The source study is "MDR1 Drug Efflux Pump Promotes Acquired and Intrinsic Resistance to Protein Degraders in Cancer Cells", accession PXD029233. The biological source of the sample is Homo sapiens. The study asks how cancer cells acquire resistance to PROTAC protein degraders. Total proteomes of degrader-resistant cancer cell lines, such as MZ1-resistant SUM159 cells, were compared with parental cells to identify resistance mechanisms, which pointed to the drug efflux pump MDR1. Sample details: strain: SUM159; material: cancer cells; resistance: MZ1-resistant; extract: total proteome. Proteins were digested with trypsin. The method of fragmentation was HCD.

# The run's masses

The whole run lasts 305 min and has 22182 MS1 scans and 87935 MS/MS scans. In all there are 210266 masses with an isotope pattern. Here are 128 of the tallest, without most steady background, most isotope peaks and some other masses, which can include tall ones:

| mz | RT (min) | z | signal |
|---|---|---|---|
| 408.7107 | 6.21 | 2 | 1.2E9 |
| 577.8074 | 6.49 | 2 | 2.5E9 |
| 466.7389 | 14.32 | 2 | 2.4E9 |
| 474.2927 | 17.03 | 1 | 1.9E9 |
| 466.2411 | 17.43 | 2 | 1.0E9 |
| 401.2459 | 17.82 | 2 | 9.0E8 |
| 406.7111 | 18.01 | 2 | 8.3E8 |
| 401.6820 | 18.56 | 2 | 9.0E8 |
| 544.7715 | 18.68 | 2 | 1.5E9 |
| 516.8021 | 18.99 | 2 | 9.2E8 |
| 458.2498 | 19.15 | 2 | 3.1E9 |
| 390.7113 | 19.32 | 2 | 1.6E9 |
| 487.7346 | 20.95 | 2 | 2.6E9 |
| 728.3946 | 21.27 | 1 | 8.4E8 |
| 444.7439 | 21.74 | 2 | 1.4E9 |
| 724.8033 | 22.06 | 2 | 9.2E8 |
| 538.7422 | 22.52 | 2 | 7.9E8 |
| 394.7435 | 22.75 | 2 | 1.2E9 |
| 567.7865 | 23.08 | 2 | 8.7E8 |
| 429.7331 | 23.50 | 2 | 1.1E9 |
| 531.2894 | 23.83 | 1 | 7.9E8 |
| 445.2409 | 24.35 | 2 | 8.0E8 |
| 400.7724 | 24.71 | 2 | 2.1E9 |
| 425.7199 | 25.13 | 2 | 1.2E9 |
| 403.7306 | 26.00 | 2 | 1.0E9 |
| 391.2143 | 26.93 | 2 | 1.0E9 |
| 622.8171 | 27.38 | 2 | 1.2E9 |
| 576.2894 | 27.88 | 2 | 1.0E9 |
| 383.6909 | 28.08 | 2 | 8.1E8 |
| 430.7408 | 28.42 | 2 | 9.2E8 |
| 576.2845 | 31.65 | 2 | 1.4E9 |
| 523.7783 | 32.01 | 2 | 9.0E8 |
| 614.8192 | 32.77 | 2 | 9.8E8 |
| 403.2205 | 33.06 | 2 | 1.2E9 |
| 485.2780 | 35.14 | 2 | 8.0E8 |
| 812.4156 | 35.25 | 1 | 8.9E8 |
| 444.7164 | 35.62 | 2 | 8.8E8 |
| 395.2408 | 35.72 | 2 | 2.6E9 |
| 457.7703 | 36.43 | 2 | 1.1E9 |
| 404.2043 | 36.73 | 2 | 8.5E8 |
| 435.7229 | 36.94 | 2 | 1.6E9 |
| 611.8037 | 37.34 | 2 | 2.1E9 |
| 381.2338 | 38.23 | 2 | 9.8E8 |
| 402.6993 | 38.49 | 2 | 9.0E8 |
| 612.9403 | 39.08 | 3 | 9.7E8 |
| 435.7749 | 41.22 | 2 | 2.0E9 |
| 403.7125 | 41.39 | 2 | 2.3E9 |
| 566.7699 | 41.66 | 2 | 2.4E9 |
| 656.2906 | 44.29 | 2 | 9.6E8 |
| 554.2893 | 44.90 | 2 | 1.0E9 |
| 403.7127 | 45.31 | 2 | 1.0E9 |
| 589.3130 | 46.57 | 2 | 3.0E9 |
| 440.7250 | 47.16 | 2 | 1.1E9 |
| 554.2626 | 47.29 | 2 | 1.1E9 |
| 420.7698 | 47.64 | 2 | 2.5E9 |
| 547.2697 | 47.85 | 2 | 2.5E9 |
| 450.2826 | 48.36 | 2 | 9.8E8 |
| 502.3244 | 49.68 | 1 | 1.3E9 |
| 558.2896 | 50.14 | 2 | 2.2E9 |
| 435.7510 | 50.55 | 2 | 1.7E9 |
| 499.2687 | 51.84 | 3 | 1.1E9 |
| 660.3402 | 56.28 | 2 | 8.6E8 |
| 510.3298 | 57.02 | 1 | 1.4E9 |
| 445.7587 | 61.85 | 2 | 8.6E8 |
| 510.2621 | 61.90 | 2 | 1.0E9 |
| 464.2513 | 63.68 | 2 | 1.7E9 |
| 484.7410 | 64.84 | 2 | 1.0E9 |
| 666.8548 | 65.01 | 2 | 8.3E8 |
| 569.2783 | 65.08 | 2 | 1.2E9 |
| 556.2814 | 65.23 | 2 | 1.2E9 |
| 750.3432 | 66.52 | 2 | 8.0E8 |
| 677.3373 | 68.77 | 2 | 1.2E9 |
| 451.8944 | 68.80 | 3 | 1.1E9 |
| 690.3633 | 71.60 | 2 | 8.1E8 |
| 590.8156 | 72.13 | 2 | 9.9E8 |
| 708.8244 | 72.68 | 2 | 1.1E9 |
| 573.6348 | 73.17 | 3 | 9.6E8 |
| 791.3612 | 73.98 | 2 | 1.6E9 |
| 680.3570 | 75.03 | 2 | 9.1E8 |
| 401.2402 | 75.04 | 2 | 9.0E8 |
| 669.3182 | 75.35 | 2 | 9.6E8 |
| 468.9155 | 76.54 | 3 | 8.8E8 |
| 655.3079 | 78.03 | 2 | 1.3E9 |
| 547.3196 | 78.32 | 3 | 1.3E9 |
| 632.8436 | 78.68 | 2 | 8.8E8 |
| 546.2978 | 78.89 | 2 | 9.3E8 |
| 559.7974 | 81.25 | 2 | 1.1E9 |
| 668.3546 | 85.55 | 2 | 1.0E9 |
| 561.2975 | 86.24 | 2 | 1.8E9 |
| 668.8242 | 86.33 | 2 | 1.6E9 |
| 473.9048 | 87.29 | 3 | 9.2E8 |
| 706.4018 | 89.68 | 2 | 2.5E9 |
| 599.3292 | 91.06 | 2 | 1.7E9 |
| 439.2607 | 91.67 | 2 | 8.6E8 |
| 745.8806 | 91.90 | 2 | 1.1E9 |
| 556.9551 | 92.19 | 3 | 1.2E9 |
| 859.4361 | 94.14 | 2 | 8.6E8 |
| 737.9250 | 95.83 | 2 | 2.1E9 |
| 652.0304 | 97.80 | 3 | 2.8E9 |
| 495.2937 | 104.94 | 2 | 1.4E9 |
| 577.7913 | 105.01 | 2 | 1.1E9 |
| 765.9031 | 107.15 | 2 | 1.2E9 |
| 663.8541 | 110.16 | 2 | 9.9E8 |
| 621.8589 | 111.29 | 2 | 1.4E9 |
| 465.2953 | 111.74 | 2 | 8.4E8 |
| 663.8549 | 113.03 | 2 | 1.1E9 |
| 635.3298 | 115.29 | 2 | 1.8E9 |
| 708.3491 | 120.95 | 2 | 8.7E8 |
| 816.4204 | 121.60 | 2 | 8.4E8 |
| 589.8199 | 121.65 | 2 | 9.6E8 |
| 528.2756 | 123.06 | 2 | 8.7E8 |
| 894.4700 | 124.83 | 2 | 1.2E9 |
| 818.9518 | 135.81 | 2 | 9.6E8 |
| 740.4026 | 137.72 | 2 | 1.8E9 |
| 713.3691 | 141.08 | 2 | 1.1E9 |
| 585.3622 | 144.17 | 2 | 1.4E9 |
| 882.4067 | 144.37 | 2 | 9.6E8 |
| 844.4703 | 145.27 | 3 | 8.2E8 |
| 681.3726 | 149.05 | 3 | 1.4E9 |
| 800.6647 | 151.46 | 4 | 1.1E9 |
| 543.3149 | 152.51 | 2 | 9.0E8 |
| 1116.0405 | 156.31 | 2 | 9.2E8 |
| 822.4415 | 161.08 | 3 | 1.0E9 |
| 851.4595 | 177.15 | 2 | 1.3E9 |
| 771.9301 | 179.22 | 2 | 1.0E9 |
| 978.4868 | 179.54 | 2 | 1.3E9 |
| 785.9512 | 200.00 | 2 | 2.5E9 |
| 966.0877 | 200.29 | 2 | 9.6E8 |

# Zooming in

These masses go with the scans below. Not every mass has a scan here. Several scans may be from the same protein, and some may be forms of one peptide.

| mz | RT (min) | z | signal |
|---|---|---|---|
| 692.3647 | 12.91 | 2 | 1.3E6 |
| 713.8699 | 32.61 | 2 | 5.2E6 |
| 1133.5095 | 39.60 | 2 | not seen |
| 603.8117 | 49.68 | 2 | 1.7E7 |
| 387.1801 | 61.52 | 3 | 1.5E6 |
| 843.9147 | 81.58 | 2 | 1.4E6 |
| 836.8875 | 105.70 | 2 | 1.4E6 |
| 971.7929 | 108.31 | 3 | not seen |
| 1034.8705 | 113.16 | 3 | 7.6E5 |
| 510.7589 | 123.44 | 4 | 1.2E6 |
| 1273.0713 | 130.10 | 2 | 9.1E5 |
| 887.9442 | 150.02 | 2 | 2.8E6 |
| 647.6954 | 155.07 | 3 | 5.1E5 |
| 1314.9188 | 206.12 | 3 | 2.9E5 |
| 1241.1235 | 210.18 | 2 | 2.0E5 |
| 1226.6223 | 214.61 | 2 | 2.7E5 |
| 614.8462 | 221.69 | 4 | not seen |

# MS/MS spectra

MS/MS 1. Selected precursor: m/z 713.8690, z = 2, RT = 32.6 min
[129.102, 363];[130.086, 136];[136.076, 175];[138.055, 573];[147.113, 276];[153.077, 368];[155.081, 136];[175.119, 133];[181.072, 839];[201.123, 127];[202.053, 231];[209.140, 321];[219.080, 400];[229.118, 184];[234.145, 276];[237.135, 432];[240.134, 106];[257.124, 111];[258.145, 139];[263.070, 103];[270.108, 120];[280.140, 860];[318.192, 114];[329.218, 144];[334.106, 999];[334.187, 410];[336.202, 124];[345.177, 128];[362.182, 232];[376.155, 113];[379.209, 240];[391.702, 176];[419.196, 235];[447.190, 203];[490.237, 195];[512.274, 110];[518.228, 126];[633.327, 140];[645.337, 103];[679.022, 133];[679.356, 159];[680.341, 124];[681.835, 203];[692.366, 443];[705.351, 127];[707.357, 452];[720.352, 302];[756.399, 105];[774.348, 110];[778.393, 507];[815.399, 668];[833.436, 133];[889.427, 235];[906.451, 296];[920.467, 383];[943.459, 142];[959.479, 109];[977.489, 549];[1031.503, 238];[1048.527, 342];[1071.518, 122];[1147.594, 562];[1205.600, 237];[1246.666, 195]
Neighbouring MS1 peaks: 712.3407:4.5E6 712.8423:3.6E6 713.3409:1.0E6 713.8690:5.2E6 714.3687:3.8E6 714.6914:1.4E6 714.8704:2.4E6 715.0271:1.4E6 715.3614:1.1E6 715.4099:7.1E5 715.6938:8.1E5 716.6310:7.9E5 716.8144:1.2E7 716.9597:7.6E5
Labelled peaks:
y1 147.113
y6 720.352
y7 833.436
y8 920.467
y9 1048.527
y10 1147.594
y11 1246.666
b1 181.072
b2 280.140
b3 379.209
y1-H2O 129.102
y1-NH3 130.086
y2-H2O 258.145
y9-NH3 1031.503
b4-NH3 490.237
a1 153.077
precursor-NH3^2 705.351
Candidate peptides:
- [+43.0058]-HVVQSISTQQEK: 0.90
From: ATP synthase peripheral stalk subunit b, mitochondrial (ATP5PB, P24539)

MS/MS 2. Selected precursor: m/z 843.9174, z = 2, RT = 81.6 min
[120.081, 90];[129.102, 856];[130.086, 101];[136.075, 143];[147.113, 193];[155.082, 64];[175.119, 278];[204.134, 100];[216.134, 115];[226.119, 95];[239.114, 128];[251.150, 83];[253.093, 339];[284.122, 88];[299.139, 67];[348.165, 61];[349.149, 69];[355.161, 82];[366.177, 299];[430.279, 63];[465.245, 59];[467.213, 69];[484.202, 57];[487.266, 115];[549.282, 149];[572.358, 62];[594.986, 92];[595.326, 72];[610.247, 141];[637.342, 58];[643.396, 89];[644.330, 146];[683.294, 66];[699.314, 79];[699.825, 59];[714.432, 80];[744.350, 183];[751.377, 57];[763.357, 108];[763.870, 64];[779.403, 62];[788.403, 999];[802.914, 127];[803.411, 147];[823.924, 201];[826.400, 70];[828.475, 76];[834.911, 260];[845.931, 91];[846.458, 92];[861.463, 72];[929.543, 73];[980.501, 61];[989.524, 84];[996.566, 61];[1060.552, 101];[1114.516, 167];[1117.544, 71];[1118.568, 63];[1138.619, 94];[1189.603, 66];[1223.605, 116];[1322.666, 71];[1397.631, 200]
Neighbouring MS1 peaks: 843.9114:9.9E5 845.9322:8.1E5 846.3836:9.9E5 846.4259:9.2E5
Labelled peaks:
y1 175.119
y4 430.279
y6 572.358
y7 643.396
y8 714.432
y9 861.463
y10 989.524
y11 1060.552
y12 1189.603
y15^2 751.377
y11-CH4SO 996.566
b4-H2O 366.177
b6-NH3 610.247
precursor-H2O^2 834.911
Candidate peptides:
- QGPTNEAQM[+15.9949]AAAAALAR: 0.99
From: UBX domain-containing protein 6 (UBXN6, Q9BZV1)

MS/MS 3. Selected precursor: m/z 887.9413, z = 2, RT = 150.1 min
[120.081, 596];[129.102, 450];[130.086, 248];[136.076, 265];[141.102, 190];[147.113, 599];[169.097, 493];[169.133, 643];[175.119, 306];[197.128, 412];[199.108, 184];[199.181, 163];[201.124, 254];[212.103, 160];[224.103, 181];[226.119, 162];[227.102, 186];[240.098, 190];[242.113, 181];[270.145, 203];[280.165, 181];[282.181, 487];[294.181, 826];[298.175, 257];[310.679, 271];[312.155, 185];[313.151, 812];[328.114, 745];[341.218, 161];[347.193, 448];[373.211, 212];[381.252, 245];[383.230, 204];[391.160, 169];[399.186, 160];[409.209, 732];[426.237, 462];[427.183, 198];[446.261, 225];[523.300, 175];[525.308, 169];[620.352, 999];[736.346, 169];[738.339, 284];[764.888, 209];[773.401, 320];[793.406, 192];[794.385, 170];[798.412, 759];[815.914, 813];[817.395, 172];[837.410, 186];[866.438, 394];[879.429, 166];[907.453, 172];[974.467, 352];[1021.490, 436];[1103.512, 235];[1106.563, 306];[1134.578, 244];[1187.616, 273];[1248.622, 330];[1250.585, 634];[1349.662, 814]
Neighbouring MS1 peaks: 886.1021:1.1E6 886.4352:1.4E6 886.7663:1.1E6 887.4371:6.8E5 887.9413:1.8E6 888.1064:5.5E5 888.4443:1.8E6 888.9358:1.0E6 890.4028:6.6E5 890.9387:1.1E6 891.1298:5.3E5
Labelled peaks:
y1 147.113
y2 294.181
y3 409.209
y6 738.339
y7 837.410
y8 974.467
y9 1103.512
y10 1250.585
y11 1349.662
y14^2 815.914
b2 242.113
b3 313.151
b4 426.237
b5 525.308
y1-H2O 129.102
y1-NH3 130.086
b2-H2O 224.103
precursor-NH3^2 879.429
int(PA-CO) 141.102
int(PA) 169.097
int(PAL) 282.181
int(PALV) 381.252
immonium F 120.081
Candidate peptides:
- [+43.0058]-TPALVFEHVNNTDFK: 0.90
From: Casein kinase II subunit alpha (CSNK2A1, P68400) (or a close relative)

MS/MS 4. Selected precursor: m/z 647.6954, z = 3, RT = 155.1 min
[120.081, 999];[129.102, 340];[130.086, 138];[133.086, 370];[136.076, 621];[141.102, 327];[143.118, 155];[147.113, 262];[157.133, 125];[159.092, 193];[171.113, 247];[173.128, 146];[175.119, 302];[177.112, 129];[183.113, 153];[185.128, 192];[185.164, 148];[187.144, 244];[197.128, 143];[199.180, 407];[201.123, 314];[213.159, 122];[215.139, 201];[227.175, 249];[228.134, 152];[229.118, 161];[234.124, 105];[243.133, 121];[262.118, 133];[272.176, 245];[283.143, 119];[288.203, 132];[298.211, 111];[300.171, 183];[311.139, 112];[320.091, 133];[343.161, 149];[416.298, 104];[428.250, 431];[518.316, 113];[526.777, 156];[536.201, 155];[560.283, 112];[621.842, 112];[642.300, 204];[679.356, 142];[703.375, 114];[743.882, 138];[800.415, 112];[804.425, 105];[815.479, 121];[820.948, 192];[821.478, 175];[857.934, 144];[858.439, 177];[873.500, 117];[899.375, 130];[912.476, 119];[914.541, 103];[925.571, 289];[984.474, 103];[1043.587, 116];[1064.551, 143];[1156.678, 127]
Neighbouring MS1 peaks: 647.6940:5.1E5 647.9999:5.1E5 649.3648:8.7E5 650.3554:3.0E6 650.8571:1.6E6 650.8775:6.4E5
Labelled peaks:
y1 147.113
y3 416.298
y7 815.479
y8 914.541
y9 1043.587
y10 1156.678
y15^2 820.948
b2 300.171
y1-H2O 129.102
y1-NH3 130.086
a2 272.176
immonium W 159.092
Candidate peptides:
- LWAGDQILEVNGIDLRK as its M+1 isotope: 0.90
From: Multiple PDZ domain protein (MPDZ, O75970)

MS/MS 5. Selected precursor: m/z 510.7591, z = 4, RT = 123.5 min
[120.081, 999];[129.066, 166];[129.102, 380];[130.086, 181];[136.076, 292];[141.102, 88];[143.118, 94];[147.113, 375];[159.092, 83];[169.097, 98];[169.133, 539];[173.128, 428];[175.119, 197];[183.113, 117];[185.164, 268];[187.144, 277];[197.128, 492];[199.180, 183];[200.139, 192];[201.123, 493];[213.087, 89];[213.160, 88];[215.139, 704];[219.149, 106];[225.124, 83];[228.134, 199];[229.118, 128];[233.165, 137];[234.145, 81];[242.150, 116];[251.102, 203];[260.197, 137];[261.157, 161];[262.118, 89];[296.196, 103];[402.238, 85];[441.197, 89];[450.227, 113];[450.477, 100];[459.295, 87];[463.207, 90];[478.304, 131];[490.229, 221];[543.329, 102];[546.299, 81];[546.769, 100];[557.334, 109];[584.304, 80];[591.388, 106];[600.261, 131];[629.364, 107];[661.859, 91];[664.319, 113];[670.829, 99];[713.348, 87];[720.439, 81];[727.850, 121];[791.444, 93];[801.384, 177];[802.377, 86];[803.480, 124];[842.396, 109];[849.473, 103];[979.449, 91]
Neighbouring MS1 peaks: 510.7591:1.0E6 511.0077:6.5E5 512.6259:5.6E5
Labelled peaks:
y1 175.119
y3 463.207
y4 600.261
y5 713.348
y6 842.396
y7 979.449
y7^2 490.229
y8^2 546.769
y10^2 670.829
y11^2 727.850
y12^2 801.384
y14^4 450.227
b2-H2O 225.124
a2 215.139
immonium F 120.081
y14^4 isotope 450.477
Candidate peptides:
- EIPVFNFTIHEIHC[+57.0215]QR: 0.99
From: TRAF-type zinc finger domain-containing protein 1 (TRAFD1, O14545)

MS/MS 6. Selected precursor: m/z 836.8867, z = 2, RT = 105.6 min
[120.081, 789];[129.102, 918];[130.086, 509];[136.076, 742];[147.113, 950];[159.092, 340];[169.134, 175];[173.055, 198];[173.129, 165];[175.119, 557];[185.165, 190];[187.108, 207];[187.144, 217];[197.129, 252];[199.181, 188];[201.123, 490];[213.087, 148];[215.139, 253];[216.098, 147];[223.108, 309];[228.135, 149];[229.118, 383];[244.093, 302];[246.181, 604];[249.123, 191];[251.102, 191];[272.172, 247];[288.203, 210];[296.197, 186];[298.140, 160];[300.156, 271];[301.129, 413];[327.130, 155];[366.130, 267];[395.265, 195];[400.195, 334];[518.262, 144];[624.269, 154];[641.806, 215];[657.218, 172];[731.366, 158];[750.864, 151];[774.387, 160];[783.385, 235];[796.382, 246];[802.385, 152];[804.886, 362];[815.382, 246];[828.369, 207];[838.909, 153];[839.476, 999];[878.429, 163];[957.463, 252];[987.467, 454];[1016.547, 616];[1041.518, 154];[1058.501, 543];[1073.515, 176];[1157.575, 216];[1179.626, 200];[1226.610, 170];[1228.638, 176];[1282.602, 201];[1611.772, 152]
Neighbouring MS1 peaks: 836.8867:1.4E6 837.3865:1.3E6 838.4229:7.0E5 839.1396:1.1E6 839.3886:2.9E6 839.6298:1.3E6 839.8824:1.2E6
Labelled peaks:
y1 147.113
y2 246.181
y8 1016.547
y12^2 750.864
b1 173.055
b2 244.093
y1-H2O 129.102
y1-NH3 130.086
b3-CH4SO 327.130
a2 216.098
precursor-CH4SO^2 804.886
precursor-NH3^2 828.369
immonium F 120.081
immonium Y 136.076
Candidate peptides:
- [+43.0058]-EAM[+15.9949]EHPYFYTVVK: 0.40
From: Casein kinase II subunit alpha (CSNK2A1, P68400) (or a close relative), if the peptide is right

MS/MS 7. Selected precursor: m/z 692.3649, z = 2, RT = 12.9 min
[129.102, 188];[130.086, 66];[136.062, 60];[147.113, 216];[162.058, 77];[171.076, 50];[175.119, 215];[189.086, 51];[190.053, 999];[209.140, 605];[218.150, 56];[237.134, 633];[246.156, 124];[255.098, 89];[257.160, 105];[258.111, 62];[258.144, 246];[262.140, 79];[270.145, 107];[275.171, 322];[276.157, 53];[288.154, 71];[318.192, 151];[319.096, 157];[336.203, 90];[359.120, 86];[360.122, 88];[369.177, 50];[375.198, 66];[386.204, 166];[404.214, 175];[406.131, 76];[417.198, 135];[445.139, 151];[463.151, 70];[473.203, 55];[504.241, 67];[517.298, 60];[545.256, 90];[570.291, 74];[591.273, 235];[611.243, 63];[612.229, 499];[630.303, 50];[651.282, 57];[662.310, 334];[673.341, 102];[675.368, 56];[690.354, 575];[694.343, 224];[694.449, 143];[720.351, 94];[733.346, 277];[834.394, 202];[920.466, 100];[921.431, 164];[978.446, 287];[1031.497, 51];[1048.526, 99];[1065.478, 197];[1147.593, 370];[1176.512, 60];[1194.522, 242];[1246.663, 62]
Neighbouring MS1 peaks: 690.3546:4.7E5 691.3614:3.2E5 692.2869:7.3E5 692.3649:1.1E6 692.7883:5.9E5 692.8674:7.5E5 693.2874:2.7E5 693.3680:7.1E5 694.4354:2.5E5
Against scan 1, the neutral mass is about 43.01 Da lighter. Shared peaks include scan 1's y1, y6, y8, y9, y10 and y11. Shifted by that mass: that scan's b2 to 237.134, b3 to 336.203.
Labelled peaks:
y1 147.113
y2 276.157
y3 404.214
y6 720.351
y8 920.466
y9 1048.526
y10 1147.593
y11 1246.663
b2 237.134
b3 336.203
y1-H2O 129.102
y1-NH3 130.086
y2-H2O 258.144
y3-H2O 386.204
y9-NH3 1031.497
b3-H2O 318.192
a2 209.140
int(SIS-H2O) 270.145
int(SIS) 288.154
Candidate peptides:
- HVVQSISTQQEK: 0.99
From: ATP synthase peripheral stalk subunit b, mitochondrial (ATP5PB, P24539)

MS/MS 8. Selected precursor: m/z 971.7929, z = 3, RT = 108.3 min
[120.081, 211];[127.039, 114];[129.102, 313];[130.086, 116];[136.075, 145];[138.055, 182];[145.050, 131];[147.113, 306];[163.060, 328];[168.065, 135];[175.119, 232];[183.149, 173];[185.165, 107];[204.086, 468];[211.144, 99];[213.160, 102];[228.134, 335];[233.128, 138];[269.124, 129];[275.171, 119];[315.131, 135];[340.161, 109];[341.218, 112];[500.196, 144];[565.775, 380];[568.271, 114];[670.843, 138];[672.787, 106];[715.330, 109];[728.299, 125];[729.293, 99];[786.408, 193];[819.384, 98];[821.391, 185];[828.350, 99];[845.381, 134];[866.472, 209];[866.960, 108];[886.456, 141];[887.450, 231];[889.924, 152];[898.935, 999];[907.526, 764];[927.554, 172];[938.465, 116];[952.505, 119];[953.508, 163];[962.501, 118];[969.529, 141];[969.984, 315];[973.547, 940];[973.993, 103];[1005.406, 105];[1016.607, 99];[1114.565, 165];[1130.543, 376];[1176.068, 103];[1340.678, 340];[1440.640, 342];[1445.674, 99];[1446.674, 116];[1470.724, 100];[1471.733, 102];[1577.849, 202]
Labelled peaks:
y1 147.113
y10 1130.543
y10^2 565.775
y12 1340.678
y12^2 670.843
b8 845.381
b9 1005.406
y1-H2O 129.102
y1-NH3 130.086
b7-H2O 728.299
b7-NH3 729.293
b8-NH3 828.350
Candidate peptides:
- DAVNQM[+15.9949]AVC[+57.0215]PGNAVEPLPSNSENLQNK as its M+1 isotope: 0.60
From: Multiple PDZ domain protein (MPDZ, O75970), if the peptide is right

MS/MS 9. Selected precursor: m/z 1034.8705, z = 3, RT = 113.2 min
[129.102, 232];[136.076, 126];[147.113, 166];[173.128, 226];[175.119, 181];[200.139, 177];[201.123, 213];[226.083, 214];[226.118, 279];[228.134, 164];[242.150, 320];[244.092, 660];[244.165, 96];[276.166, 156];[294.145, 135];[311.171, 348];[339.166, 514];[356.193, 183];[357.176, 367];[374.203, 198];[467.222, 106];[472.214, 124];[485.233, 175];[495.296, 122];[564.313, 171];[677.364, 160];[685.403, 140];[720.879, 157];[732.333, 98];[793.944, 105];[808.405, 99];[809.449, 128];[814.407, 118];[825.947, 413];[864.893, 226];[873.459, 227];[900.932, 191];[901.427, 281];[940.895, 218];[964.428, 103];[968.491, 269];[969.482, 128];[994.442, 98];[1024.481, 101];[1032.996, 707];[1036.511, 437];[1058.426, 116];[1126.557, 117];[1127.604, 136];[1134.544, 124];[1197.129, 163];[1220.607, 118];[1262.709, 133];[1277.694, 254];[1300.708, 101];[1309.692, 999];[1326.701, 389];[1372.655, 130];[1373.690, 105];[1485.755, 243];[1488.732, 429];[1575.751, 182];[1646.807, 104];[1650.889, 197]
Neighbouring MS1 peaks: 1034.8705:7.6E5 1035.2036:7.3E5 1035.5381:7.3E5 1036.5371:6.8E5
Labelled peaks:
y1 147.113
y9^2 564.313
y11^2 677.364
y12^2 720.879
y14 1650.889
y14^2 825.947
y22^2 1197.129
y24^2 1309.692
b2 244.092
b3 357.176
b4 485.233
y1-H2O 129.102
y14-CH4SO^2 793.944
b2-H2O 226.083
b3-H2O 339.166
b4-H2O 467.222
int(NLQ) 356.193
Candidate peptides:
- ENLQPQSSGVQGQVPISPEPLQRPEM[+15.9949]LK: 0.90
From: CUE domain-containing protein 2 (CUEDC2, Q9H467)

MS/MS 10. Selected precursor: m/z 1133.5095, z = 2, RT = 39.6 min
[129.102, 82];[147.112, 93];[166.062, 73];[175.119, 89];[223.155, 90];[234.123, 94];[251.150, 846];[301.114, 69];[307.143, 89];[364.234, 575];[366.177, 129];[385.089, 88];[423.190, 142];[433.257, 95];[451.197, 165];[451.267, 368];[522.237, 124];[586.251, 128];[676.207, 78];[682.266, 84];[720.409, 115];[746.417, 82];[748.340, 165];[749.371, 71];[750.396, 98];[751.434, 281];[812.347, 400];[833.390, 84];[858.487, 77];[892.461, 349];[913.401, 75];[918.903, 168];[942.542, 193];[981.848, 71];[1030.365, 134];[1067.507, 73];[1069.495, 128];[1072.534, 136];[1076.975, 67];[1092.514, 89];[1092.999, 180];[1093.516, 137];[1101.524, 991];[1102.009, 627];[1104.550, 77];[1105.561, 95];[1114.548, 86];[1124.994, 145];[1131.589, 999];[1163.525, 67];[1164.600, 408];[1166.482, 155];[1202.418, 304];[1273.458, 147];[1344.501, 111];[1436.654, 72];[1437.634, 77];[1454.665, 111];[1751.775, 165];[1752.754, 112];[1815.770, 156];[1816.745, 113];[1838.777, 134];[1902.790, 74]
Labelled peaks:
y1 147.112
y3 423.190
y4 586.251
y6 812.347
y7 913.401
y15 1815.770
y16 1902.790
y18^2 1076.975
b2 251.150
b3 364.234
b4 451.267
b13 1454.665
y1-H2O 129.102
y16-CH4SO 1838.777
b4-H2O 433.257
b10-H2O 1093.516
b13-H2O 1436.654
b13-NH3 1437.634
a2 223.155
precursor-NH3^2 1124.994
Candidate peptides:
- LHISPSNM[+15.9949]TNQNTPEYM[+15.9949]EK: 0.99
From: Histone deacetylase 2 (HDAC2, Q92769)

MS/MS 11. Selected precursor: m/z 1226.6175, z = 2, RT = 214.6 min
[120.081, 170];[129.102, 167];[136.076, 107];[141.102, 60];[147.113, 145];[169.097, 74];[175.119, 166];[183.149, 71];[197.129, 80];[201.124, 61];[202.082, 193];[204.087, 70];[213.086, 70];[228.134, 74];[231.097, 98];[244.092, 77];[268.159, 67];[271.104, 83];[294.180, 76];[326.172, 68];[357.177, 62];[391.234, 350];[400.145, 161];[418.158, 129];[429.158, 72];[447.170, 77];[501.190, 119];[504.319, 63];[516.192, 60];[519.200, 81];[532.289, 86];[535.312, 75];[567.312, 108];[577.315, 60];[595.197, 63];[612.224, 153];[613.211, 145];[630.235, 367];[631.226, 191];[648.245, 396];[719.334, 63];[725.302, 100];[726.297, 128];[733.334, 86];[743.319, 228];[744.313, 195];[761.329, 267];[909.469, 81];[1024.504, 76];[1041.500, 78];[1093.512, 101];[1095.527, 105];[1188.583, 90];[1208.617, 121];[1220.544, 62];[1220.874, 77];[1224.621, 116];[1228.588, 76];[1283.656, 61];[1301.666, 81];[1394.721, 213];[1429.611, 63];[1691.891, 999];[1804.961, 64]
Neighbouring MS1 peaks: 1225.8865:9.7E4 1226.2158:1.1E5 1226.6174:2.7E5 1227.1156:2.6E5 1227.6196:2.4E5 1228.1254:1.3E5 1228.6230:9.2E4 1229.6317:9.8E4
Labelled peaks:
y1 147.113
y2 294.180
y3 391.234
y4 504.319
y7 909.469
y8 1024.504
y9 1095.527
y10 1208.617
y12 1394.721
y15 1691.891
y16 1804.961
b2 202.082
b4 418.158
b5 519.200
b6 648.245
b7 761.329
y1-H2O 129.102
b3-H2O 271.104
b4-H2O 400.145
b5-H2O 501.190
b6-H2O 630.235
b6-NH3 631.226
b7-H2O 743.319
b7-NH3 744.313
a7 733.334
int(TV) 201.124
int(ET-H2O) 213.086
int(ET) 231.097
int(SETE) 447.170
immonium F 120.081
Candidate peptides:
- NSSETEIPTVSVLADEEFLPFK: 0.99
From: Arginine-hydroxylase NDUFAF5, mitochondrial (NDUFAF5, Q5TEU4)

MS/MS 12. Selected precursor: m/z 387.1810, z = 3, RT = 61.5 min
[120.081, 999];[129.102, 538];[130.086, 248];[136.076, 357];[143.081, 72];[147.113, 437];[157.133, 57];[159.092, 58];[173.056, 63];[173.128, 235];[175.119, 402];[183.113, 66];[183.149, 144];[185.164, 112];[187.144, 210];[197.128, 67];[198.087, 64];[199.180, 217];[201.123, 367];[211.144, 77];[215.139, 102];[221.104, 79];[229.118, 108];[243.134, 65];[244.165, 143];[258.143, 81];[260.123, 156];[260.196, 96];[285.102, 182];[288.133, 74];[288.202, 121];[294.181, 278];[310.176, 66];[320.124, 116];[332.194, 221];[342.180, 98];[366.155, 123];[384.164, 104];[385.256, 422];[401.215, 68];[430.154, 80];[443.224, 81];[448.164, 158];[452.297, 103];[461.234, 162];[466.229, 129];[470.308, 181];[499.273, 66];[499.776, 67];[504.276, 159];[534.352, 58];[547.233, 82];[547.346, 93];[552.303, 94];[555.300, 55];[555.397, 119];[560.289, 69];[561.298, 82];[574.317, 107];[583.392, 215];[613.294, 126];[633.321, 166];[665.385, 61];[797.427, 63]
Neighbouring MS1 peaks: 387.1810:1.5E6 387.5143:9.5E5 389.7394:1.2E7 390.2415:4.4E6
Labelled peaks:
y1 147.113
y2 294.181
y4 466.229
y5 613.294
b2 285.102
b3 448.164
b4 547.233
y1-H2O 129.102
y1-NH3 130.086
b2-CH4SO 221.104
b3-CH4SO 384.164
b3-H2O 430.154
int(FGD) 320.124
immonium F 120.081
immonium Y 136.076
Candidate peptides:
- HM[+15.9949]YVFGDFK: 0.99
From: Endoplasmic reticulum resident protein 44 (ERP44, Q9BS26)

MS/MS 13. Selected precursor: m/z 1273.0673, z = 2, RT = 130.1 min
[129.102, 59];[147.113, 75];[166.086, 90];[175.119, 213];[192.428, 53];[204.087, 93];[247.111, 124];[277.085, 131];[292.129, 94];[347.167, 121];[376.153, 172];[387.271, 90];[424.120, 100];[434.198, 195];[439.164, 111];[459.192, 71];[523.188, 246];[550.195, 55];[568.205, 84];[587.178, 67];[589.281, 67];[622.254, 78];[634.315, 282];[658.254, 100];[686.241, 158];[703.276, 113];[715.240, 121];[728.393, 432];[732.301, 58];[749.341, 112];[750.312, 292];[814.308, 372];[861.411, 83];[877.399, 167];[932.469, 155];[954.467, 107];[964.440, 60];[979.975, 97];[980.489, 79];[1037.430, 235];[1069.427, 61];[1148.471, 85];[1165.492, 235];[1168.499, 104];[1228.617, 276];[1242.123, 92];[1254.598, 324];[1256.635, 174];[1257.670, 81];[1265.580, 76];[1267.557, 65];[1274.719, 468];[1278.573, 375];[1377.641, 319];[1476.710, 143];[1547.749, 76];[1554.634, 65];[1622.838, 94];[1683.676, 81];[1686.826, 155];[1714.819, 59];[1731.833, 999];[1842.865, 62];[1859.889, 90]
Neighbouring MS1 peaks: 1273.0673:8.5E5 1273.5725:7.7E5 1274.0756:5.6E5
Labelled peaks:
y1 175.119
y3 347.167
y4 434.198
y6 634.315
y7 749.341
y9 877.399
y10 1037.430
y11 1165.492
y12 1278.573
y13 1377.641
y14 1476.710
y15 1547.749
y17 1731.833
y18 1859.889
b2 247.111
b3 376.153
b4 523.188
b6 814.308
b9 1069.427
b10 1168.499
b11 1267.557
y11-NH3 1148.471
y17-NH3 1714.819
y18-NH3 1842.865
b4-CH4SO 459.192
b5-CH4SO 622.254
b6-CH4SO 750.312
int(M[+15.9949]E) 277.085
int(YQ) 292.129
int(M[+15.9949]EM[+15.9949]) 424.120
int(M[+15.9949]YQ) 439.164
int(EM[+15.9949]YQ) 568.205
Candidate peptides:
- VM[+15.9949]EM[+15.9949]YQPSAVVLQC[+57.0215]GADSLSGDR: 0.99
From: Histone deacetylase 2 (HDAC2, Q92769)

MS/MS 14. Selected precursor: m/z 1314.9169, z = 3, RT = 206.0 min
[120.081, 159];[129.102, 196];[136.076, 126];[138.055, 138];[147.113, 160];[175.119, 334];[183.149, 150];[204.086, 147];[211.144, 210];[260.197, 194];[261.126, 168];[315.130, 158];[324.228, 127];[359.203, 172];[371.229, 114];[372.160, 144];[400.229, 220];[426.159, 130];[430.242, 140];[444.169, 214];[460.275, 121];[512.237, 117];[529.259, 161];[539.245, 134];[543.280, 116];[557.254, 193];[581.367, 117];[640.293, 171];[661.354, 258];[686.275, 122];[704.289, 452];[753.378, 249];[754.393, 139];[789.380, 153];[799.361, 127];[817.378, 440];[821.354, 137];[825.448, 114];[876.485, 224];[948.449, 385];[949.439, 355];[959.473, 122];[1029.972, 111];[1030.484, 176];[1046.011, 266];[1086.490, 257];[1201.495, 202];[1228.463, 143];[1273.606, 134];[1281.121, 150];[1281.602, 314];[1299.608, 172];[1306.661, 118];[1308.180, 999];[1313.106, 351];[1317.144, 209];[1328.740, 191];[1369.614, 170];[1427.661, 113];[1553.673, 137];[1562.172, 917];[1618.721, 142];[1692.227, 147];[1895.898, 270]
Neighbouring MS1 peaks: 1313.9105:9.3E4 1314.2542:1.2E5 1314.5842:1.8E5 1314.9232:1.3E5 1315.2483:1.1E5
Labelled peaks:
y1 175.119
y3 359.203
y7 821.354
y9 1086.490
y10 1201.495
y12 1427.661
y16 1895.898
y16^2 948.449
y17^2 1029.972
y25^2 1562.172
y26^2 1618.721
y27^2 1692.227
b4 315.130
b5 444.169
b6 557.254
b7 704.289
b8 817.378
y25-NH3^2 1553.673
b5-H2O 426.159
b6-H2O 539.245
b7-CH4SO 640.293
b7-H2O 686.275
b8-CH4SO 753.378
b8-H2O 799.361
a6 529.259
a8 789.380
int(LP-CO) 183.149
int(LP) 211.144
int(IM[+15.9949]) 261.126
immonium F 120.081
immonium Y 136.076
Candidate peptides:
- GAADEIM[+15.9949]LPC[+57.0215]EFC[+57.0215]EELYPEELLIDHQTSC[+57.0215]NPSR as its M+3 isotope: 0.90
From: TRAF-type zinc finger domain-containing protein 1 (TRAFD1, O14545)

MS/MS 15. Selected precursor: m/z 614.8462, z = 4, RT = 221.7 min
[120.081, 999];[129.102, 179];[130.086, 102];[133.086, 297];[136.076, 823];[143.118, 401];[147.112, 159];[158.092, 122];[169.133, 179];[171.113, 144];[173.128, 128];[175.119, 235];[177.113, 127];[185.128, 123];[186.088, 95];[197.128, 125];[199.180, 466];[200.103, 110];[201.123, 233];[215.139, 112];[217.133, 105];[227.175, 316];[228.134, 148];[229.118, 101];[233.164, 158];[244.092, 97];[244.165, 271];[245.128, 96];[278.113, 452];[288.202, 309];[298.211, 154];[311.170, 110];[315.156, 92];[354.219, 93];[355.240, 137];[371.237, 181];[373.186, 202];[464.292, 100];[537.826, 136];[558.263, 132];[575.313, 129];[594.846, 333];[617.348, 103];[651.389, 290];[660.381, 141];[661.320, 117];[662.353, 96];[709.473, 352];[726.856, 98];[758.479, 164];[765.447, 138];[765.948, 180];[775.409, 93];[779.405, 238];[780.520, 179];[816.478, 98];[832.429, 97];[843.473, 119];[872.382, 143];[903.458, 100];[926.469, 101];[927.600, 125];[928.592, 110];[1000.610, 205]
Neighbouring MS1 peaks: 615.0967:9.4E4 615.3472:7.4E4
Labelled peaks:
y1 175.119
y3 371.237
y6 709.473
y6^2 355.240
y8^2 464.292
y9^2 537.826
y10^2 594.846
y11^2 651.389
y13^2 765.447
b2 171.113
y1-NH3 158.092
a2 143.118
int(PFQ) 373.186
int(PFQAN) 558.263
immonium F 120.081
y13^2 isotope 765.948
Candidate peptides:
- GLPFQANAQDIINFFAPLKPVR: 0.90
From: G-rich sequence factor 1 (GRSF1, Q12849)

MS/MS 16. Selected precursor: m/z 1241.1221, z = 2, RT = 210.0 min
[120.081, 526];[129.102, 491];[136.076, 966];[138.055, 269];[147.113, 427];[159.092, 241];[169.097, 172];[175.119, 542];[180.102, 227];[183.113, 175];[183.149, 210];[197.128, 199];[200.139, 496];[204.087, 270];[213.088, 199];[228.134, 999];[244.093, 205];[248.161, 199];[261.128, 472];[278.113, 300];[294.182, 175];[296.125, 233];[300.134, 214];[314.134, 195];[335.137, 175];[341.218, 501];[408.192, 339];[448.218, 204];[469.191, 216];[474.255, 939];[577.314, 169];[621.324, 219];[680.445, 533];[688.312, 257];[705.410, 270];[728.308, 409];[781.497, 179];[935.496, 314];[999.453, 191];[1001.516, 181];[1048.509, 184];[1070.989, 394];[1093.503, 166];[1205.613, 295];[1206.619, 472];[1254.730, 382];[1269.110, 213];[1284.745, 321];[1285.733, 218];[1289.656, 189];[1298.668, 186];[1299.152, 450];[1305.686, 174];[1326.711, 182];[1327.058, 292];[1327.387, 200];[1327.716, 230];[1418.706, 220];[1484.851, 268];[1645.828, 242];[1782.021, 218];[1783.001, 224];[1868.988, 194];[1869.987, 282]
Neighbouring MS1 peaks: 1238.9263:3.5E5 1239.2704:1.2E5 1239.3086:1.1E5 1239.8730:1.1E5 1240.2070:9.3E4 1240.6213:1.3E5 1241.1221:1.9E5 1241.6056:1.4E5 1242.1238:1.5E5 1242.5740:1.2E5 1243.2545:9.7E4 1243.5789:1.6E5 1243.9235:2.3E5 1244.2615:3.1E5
Labelled peaks:
y1 147.113
y12 1289.656
y13 1418.706
y15 1645.828
b2 261.128
b3 408.192
y1-H2O 129.102
b2-CH4SO 197.128
immonium F 120.081
Candidate peptides:
- LM[+15.9949]FVNDVNLENSSLEEAVEALK as its M+1 isotope: 0.70
From: Multiple PDZ domain protein (MPDZ, O75970), if the peptide is right

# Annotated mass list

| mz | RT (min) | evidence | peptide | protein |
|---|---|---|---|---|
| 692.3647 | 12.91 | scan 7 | HVVQSISTQQEK | ATP5PB |
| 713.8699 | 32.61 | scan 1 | [+43.0058]-HVVQSISTQQEK | ATP5PB |
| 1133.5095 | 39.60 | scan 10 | LHISPSNM[+15.9949]TNQNTPEYM[+15.9949]EK | HDAC2 |
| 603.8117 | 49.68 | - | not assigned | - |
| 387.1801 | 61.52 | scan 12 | HM[+15.9949]YVFGDFK | ERP44 |
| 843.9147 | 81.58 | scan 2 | QGPTNEAQM[+15.9949]AAAAALAR | UBXN6 |
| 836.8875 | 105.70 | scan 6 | [+43.0058]-EAM[+15.9949]EHPYFYTVVK (only a guess) | CSNK2A1 (or a close relative), if the peptide is right |
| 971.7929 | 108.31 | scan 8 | DAVNQM[+15.9949]AVC[+57.0215]PGNAVEPLPSNSENLQNK as its M+1 isotope (uncertain) | MPDZ, if the peptide is right |
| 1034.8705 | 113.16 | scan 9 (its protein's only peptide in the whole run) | ENLQPQSSGVQGQVPISPEPLQRPEM[+15.9949]LK | CUEDC2 (rests on one peptide) |
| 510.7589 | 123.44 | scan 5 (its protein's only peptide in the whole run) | EIPVFNFTIHEIHC[+57.0215]QR | TRAFD1 (rests on one peptide) |
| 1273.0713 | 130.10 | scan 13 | VM[+15.9949]EM[+15.9949]YQPSAVVLQC[+57.0215]GADSLSGDR | HDAC2 |
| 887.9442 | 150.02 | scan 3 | [+43.0058]-TPALVFEHVNNTDFK | CSNK2A1 (or a close relative) |
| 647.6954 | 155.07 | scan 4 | LWAGDQILEVNGIDLRK as its M+1 isotope | MPDZ |
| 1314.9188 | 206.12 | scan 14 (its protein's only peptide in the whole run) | GAADEIM[+15.9949]LPC[+57.0215]EFC[+57.0215]EELYPEELLIDHQTSC[+57.0215]NPSR as its M+3 isotope | TRAFD1 (rests on one peptide) |
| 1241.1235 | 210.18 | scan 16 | LM[+15.9949]FVNDVNLENSSLEEAVEALK as its M+1 isotope (uncertain) | MPDZ, if the peptide is right |
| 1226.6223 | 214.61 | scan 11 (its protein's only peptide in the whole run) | NSSETEIPTVSVLADEEFLPFK | NDUFAF5 (rests on one peptide) |
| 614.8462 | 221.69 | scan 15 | GLPFQANAQDIINFFAPLKPVR | GRSF1 |

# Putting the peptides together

- Scans 5 and 14: 2 peptides of TRAF-type zinc finger domain-containing protein 1 (TRAFD1, O14545). These scans cover residues 19-34 and 284-316 of its 582 residues.
- Scans 10 and 13: 2 peptides of Histone deacetylase 2 (HDAC2, Q92769). These scans cover residues 249-271 and 344-362 of its 488 residues.